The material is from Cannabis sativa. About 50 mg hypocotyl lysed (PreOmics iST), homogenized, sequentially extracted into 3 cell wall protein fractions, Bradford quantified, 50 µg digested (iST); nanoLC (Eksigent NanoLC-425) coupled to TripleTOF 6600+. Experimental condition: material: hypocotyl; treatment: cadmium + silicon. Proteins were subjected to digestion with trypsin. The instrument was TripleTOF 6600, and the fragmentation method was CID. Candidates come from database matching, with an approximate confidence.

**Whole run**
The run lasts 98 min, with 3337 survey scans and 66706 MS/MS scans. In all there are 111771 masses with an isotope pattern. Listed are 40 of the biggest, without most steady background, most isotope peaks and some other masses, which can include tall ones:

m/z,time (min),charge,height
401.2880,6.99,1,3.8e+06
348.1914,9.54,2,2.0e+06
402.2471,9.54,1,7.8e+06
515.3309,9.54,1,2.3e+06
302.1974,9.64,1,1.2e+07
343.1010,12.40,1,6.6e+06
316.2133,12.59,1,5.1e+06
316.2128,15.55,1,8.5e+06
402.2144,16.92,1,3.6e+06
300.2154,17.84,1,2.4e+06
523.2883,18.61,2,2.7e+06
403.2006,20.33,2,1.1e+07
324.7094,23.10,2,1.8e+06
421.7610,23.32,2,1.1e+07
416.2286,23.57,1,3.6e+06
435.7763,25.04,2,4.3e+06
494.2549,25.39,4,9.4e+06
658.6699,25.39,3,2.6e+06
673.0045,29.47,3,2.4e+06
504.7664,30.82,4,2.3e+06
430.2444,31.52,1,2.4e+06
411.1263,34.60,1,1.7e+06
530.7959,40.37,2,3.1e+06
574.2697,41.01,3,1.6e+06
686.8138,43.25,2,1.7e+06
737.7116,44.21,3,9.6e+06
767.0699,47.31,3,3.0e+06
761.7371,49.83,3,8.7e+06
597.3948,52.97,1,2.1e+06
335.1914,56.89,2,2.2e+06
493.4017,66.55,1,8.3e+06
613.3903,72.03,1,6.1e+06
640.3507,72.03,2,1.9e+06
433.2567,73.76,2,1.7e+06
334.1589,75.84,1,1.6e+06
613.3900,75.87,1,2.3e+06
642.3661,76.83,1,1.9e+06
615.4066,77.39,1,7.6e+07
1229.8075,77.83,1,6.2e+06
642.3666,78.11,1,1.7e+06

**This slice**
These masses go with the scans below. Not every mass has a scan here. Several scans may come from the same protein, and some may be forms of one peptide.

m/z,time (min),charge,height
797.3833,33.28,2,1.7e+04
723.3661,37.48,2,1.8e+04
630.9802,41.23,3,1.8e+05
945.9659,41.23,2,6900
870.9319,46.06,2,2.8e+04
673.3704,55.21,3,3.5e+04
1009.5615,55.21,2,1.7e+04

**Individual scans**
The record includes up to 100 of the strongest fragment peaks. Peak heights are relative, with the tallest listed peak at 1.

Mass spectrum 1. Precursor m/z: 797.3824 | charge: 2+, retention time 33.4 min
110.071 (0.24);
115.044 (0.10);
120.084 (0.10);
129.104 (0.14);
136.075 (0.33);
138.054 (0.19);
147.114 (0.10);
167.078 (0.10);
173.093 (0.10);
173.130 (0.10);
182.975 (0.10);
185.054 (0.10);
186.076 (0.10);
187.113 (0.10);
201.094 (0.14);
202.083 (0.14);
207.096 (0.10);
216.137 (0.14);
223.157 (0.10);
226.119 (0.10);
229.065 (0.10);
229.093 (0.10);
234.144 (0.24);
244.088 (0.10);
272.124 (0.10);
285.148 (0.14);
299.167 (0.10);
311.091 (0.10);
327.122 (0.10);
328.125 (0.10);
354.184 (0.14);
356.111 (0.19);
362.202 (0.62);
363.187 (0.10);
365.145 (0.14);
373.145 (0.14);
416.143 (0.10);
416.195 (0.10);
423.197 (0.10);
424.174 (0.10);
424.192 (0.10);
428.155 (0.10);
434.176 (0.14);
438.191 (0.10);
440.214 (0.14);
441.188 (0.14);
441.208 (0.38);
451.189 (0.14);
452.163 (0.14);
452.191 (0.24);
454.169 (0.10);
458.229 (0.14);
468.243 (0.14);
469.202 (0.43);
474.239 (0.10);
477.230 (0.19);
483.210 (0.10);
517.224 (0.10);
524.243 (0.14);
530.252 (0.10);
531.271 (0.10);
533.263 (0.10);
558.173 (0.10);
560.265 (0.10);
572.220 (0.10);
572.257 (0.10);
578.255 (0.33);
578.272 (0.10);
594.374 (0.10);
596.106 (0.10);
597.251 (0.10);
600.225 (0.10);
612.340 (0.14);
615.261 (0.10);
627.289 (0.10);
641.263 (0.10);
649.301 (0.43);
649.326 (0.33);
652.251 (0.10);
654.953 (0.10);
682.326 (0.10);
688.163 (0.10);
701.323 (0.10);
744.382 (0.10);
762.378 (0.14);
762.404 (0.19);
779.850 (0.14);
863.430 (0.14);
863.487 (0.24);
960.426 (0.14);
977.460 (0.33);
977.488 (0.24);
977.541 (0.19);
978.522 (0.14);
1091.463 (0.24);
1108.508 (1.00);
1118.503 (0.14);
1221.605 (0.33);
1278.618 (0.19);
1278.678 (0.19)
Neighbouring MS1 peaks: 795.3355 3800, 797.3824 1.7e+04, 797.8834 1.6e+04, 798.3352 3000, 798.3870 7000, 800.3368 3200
Peak identities: 147.11 y1, 234.14 y2, 362.20 y4, 477.23 y5, 578.27 y6, 649.33 y7, 762.40 y8, 863.43 y9, 977.49 y10, 1221.61 y12, 1278.62 y13, 202.08 b2, 373.15 b4, 216.14 y2-H2O, 560.27 y6-H2O, 744.38 y8-H2O, 185.05 b2-NH3, 469.20 b5-NH3, 416.20 internal NGLM
Ranking:
1) SNNGLMNTLATDGASK, probability 0.99
From: FAS1 domain-containing protein (F8388_008176, A0A7J6H7L0)

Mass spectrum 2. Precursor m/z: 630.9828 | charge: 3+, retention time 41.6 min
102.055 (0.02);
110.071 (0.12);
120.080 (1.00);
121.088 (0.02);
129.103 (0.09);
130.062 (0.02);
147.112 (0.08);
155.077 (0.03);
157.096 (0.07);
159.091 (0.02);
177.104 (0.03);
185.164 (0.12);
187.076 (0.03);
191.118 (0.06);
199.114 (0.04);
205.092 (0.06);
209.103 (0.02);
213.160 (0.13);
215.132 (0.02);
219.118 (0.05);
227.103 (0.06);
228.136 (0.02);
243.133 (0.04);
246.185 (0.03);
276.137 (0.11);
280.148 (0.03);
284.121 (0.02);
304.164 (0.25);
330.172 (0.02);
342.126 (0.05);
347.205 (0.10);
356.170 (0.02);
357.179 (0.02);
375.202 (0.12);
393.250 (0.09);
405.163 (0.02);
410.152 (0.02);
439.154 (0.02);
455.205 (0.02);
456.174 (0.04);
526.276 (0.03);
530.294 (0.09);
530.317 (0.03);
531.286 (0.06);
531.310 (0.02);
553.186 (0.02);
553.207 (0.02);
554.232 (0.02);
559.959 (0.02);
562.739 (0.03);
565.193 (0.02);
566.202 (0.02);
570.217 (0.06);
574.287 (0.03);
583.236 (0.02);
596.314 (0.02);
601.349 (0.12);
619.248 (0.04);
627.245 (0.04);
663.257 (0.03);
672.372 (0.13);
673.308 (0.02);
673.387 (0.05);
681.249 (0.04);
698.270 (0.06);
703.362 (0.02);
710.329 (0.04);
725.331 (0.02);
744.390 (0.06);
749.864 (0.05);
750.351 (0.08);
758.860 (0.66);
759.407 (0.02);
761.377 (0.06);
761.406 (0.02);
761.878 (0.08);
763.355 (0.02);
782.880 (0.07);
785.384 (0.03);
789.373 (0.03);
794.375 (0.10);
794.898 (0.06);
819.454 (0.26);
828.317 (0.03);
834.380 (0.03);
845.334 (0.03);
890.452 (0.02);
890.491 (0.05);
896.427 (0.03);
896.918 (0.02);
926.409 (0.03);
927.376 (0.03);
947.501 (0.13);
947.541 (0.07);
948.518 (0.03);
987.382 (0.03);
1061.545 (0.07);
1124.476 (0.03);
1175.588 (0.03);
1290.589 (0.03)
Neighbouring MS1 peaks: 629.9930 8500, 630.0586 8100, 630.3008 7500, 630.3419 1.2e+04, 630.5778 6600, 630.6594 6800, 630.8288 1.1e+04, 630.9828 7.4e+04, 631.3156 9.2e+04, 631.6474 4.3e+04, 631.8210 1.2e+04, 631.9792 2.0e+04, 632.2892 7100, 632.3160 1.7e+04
Peak identities: 147.11 y1, 246.19 y2, 393.25 y3, 530.32 y4, 601.35 y5, 672.37 y6, 819.45 y7, 890.49 y8, 947.50 y9, 1061.55 y10, 531.29 y10(2+), 1175.59 y11, 710.33 y13(2+), 758.86 y14(2+), 794.38 y15(2+), 896.43 y17(2+), 157.10 b2, 304.16 b3, 375.20 b4, 1290.59 b13, 749.86 y14-H2O(2+), 750.35 y14-NH3(2+), 785.38 y15-H2O(2+), 926.41 b9-H2O, 927.38 b9-NH3, 129.10 a2, 347.21 a4, 209.10 internal AH, 227.10 internal PE, 342.13 internal PED, 356.17 internal AHF, 456.17 internal PEDN, 570.22 internal PEDNN, 102.06 E immonium, 110.07 H immonium, 120.08 F immonium
Ranking:
1) VGFAPEDNNGAFAAHFVK, probability 0.99
From: FAS1 domain-containing protein (F8388_008176, A0A7J6H7L0)

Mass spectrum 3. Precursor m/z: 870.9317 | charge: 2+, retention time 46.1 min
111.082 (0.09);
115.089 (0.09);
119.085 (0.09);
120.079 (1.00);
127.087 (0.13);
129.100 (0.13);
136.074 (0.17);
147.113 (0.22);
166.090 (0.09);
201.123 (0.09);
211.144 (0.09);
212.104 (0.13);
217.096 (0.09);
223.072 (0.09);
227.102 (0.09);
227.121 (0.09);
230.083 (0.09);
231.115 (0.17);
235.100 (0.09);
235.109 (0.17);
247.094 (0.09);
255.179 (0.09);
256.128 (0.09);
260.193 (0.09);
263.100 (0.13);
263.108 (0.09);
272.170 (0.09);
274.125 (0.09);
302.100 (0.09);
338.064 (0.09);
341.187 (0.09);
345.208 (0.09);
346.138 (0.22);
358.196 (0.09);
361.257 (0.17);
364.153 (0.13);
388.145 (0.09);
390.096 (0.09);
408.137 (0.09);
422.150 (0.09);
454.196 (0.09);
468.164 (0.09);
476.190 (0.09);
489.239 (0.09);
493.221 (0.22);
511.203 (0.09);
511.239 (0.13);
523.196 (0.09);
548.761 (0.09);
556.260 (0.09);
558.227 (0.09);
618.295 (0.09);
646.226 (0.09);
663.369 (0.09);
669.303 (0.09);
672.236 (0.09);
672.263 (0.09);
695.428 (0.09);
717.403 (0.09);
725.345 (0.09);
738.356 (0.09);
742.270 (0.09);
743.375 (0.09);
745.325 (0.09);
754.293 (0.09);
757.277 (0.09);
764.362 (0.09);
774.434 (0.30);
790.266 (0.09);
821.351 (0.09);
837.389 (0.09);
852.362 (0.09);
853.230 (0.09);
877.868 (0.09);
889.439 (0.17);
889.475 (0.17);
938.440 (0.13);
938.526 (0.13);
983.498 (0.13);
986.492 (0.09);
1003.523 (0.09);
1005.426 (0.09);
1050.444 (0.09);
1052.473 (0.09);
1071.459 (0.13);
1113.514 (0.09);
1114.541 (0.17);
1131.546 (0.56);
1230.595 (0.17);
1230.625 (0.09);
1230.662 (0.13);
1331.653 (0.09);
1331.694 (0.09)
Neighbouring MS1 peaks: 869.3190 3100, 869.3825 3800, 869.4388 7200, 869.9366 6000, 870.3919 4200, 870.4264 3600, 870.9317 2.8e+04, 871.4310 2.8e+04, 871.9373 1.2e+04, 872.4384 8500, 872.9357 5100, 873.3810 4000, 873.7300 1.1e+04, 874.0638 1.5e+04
Peak identities: 147.11 y1, 260.19 y2, 717.40 y6, 774.43 y7, 889.48 y8, 1003.52 y9, 1131.55 y10, 1230.63 y11, 1331.69 y12, 263.10 b2, 738.36 b6, 129.10 y1-H2O, 986.49 y9-NH3, 1114.54 y10-NH3, 235.11 a2, 120.08 F immonium
Ranking:
1) FDFTVQNDGEQVTLK, probability 0.99
From: FAS1 domain-containing protein (F8388_008176, A0A7J6H7L0)

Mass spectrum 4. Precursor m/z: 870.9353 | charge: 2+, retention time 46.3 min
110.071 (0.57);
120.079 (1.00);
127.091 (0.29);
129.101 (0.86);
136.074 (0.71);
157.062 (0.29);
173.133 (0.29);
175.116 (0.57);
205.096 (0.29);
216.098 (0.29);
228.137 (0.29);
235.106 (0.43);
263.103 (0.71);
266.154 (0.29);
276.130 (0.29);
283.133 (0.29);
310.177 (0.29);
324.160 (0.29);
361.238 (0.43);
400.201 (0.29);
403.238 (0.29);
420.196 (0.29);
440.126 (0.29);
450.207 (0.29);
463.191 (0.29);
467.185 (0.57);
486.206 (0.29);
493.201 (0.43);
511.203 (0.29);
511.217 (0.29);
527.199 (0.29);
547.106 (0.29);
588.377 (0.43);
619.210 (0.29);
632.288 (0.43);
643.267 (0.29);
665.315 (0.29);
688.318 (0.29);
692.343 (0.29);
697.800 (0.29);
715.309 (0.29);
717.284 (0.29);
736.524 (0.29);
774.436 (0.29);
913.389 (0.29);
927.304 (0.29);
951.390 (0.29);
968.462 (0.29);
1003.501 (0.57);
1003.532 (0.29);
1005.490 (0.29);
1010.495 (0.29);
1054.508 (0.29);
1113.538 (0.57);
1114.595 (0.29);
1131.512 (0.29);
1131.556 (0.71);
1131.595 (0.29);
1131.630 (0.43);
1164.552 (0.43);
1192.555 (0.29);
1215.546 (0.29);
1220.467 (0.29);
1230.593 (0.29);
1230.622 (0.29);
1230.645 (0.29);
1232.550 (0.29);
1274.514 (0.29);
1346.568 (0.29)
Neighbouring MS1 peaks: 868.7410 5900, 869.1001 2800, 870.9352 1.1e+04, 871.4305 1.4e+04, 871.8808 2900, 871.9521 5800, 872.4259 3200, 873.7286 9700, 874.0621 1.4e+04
The same precursor as scan 3 and at about the same time. The peaks in common include that scan's b2, y7, y9, y10 and y11.
Peak identities: 361.24 y3, 588.38 y5, 774.44 y7, 1003.50 y9, 1131.56 y10, 1230.62 y11, 263.10 b2, 511.22 b4, 129.10 y1-H2O, 1113.54 y10-H2O, 493.20 b4-H2O, 235.11 a2, 120.08 F immonium
Ranking:
1) FDFTVQNDGEQVTLK, probability 0.99
From: FAS1 domain-containing protein (F8388_008176, A0A7J6H7L0)

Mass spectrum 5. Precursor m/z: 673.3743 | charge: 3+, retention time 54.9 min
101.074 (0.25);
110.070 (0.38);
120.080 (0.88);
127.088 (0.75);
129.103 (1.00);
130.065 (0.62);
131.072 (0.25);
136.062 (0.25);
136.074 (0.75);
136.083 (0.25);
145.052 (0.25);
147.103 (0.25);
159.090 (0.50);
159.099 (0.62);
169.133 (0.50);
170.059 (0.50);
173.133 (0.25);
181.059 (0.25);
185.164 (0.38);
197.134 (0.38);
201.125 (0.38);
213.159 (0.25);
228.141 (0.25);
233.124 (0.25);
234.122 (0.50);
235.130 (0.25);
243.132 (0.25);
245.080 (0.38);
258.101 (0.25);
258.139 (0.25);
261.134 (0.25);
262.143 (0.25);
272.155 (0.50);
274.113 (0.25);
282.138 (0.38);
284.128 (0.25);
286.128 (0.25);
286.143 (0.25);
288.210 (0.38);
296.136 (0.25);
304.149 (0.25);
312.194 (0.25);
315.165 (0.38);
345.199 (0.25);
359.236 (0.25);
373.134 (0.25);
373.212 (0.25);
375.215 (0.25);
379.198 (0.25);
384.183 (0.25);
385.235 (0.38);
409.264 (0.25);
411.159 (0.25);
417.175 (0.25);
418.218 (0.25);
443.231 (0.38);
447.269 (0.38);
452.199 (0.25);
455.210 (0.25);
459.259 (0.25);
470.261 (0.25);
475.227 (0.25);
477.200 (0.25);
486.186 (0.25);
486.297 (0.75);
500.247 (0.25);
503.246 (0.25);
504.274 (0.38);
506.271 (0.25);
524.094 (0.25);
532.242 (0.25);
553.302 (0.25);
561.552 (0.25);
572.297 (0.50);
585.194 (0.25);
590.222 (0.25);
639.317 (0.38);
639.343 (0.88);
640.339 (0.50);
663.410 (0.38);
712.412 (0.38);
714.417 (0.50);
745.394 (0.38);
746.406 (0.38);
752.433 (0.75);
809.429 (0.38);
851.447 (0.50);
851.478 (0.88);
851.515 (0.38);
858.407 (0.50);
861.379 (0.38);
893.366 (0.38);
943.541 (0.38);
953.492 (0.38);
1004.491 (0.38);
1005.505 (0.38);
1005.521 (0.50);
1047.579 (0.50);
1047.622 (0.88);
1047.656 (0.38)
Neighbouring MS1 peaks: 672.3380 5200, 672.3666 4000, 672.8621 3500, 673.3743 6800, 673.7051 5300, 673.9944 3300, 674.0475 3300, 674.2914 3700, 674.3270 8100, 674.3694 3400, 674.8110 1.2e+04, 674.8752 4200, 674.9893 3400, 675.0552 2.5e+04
Peak identities: 262.14 y2, 639.34 y5, 752.43 y6, 1047.62 y9, 373.21 b4, 486.30 b5, 714.42 b7, 129.10 y1-H2O, 459.26 y4-NH3, 197.13 b2-H2O, 953.49 b9-H2O, 136.07 Y immonium
Ranking:
1) ITGTLIDEQPVVIYTIDK, probability 0.90
From: FAS1 domain-containing protein (F8388_008176, A0A7J6H7L0)

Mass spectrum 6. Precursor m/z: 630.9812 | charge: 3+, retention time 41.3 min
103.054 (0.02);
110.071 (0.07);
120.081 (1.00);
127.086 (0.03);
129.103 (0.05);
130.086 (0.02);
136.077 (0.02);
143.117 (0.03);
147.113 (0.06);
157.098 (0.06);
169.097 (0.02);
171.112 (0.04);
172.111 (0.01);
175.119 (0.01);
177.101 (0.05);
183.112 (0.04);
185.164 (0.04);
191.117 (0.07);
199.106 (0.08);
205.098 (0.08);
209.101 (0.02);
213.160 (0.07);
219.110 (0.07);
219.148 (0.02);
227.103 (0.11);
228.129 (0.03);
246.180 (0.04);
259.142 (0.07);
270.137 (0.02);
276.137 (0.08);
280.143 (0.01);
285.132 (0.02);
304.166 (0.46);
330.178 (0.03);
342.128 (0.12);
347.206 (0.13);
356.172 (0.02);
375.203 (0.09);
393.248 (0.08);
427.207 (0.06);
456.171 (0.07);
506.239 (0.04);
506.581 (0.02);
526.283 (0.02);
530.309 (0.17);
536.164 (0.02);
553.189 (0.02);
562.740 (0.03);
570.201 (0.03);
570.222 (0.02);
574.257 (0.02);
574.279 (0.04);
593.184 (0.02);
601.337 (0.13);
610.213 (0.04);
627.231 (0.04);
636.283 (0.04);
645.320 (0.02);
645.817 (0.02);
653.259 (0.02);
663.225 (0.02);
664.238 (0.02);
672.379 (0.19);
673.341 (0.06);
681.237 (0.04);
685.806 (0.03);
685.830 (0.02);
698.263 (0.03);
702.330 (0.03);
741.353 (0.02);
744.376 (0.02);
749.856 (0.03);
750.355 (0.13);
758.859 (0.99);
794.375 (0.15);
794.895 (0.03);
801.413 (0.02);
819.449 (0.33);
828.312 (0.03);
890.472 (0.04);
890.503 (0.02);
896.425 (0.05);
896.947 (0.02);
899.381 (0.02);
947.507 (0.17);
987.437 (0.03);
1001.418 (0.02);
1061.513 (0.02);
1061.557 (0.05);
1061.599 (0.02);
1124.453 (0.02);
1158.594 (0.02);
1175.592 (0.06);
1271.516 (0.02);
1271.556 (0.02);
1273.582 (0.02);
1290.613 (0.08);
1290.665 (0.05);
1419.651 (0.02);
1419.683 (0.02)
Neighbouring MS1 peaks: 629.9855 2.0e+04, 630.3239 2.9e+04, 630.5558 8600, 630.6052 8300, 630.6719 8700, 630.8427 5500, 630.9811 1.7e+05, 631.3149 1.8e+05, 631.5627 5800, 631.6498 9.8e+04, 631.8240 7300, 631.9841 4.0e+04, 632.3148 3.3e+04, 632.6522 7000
The same precursor as scan 2 and at about the same time. Recurring here: that scan's y7, y8, y9, y10, y11, y14(2+), y15(2+) and y17(2+).
Peak identities: 147.11 y1, 246.18 y2, 393.25 y3, 530.31 y4, 601.34 y5, 672.38 y6, 819.45 y7, 890.50 y8, 947.51 y9, 1061.56 y10, 1175.59 y11, 1290.61 y12, 645.82 y12(2+), 1419.65 y13, 758.86 y14(2+), 794.38 y15(2+), 896.43 y17(2+), 157.10 b2, 304.17 b3, 375.20 b4, 1001.42 b10, 130.09 y1-NH3, 1273.58 y12-NH3, 749.86 y14-H2O(2+), 750.36 y14-NH3(2+), 129.10 a2, 347.21 a4, 169.10 internal AP, 177.10 internal GF-CO, 191.12 internal FA-CO, 199.11 internal PE-CO, 205.10 internal GF, 209.10 internal AH, 219.11 internal FA, 227.10 internal PE, 285.13 internal HF, 342.13 internal PED, 356.17 internal AHF, 427.21 internal FAAH, 456.17 internal PEDN, 627.23 internal PEDNNG, 110.07 H immonium, 120.08 F immonium
Ranking:
1) VGFAPEDNNGAFAAHFVK, probability 0.99
From: FAS1 domain-containing protein (F8388_008176, A0A7J6H7L0)

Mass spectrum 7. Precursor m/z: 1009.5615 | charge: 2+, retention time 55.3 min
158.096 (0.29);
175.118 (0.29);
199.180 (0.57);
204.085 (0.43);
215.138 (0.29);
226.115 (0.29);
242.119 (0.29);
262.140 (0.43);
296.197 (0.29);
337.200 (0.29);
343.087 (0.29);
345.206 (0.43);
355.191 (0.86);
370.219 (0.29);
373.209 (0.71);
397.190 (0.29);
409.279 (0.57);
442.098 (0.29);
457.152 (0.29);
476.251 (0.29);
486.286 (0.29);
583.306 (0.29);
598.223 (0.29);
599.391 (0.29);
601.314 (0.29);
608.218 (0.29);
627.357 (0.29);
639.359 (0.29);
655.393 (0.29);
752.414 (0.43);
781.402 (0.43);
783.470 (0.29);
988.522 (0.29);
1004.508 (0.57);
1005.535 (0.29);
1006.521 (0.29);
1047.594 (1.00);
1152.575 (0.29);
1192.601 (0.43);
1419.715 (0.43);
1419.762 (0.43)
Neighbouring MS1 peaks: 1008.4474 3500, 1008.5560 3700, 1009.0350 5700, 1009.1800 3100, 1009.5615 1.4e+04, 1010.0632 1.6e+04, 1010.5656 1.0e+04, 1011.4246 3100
Same neutral mass as scan 5, at another charge and at about the same time. Recurring here: scan 5's b4, b5 and y2.
Peak identities: 262.14 y2, 752.41 y6, 1047.59 y9, 1419.72 y12, 215.14 b2, 373.21 b4, 486.29 b5, 355.19 b4-H2O, 296.20 internal PVV, 409.28 internal PVVI
Ranking:
1) ITGTLIDEQPVVIYTIDK, probability 0.90
From: FAS1 domain-containing protein (F8388_008176, A0A7J6H7L0)

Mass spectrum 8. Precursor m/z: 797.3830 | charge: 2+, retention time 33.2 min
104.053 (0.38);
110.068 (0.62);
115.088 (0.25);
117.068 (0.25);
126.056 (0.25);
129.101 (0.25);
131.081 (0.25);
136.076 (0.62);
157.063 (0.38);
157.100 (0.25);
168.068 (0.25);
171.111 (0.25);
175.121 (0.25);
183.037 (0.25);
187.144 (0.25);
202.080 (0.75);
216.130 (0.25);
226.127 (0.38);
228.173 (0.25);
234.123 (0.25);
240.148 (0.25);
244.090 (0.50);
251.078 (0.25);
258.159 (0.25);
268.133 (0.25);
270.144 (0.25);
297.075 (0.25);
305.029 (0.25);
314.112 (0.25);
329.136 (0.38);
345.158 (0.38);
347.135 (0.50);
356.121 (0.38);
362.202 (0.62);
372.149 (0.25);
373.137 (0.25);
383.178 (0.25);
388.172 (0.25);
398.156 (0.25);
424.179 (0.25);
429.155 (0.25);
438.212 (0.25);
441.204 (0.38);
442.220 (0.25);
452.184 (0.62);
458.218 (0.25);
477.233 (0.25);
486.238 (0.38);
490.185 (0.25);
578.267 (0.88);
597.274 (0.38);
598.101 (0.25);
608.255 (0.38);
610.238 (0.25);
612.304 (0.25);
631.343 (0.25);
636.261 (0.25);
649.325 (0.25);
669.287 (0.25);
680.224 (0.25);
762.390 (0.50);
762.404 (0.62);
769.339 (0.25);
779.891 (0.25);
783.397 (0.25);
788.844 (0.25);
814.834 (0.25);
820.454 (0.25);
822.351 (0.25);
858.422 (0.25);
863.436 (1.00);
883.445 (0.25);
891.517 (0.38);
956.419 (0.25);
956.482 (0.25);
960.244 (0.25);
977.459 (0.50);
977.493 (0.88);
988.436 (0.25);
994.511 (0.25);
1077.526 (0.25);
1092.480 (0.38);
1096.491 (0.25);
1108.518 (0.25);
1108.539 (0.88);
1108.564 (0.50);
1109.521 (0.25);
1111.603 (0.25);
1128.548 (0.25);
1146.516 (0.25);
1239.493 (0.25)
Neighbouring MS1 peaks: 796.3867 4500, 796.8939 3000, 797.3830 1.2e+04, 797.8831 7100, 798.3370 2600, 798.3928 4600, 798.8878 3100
The same precursor as scan 1 and at about the same time. The peaks in common include that scan's b2, y4, y5, y6, y7, y8, y9 and y10.
Peak identities: 362.20 y4, 477.23 y5, 578.27 y6, 649.33 y7, 762.40 y8, 863.44 y9, 977.49 y10, 1108.54 y11, 202.08 b2, 486.24 b5, 216.13 y2-H2O, 356.12 b4-NH3, 104.05 M immonium
Ranking:
1) SNNGLMNTLATDGASK, probability 0.99
From: FAS1 domain-containing protein (F8388_008176, A0A7J6H7L0)

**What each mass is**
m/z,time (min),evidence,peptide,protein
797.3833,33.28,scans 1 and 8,SNNGLMNTLATDGASK,FAS1 domain-containing protein (A0A7J6H7L0)
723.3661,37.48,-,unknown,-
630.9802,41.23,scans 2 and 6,VGFAPEDNNGAFAAHFVK,FAS1 domain-containing protein (A0A7J6H7L0)
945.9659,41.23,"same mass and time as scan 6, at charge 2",VGFAPEDNNGAFAAHFVK,FAS1 domain-containing protein (A0A7J6H7L0)
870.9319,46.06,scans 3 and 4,FDFTVQNDGEQVTLK,FAS1 domain-containing protein (A0A7J6H7L0)
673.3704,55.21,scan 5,ITGTLIDEQPVVIYTIDK,FAS1 domain-containing protein (A0A7J6H7L0)
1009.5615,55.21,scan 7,ITGTLIDEQPVVIYTIDK,FAS1 domain-containing protein (A0A7J6H7L0)

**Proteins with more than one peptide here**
- Scans 1, 2, 3, 4, 5, 6, 7 and 8: 4 peptides of FAS1 domain-containing protein (F8388_008176, A0A7J6H7L0). These scans cover residues 142-159, 272-302 and 310-327 of its 420 residues.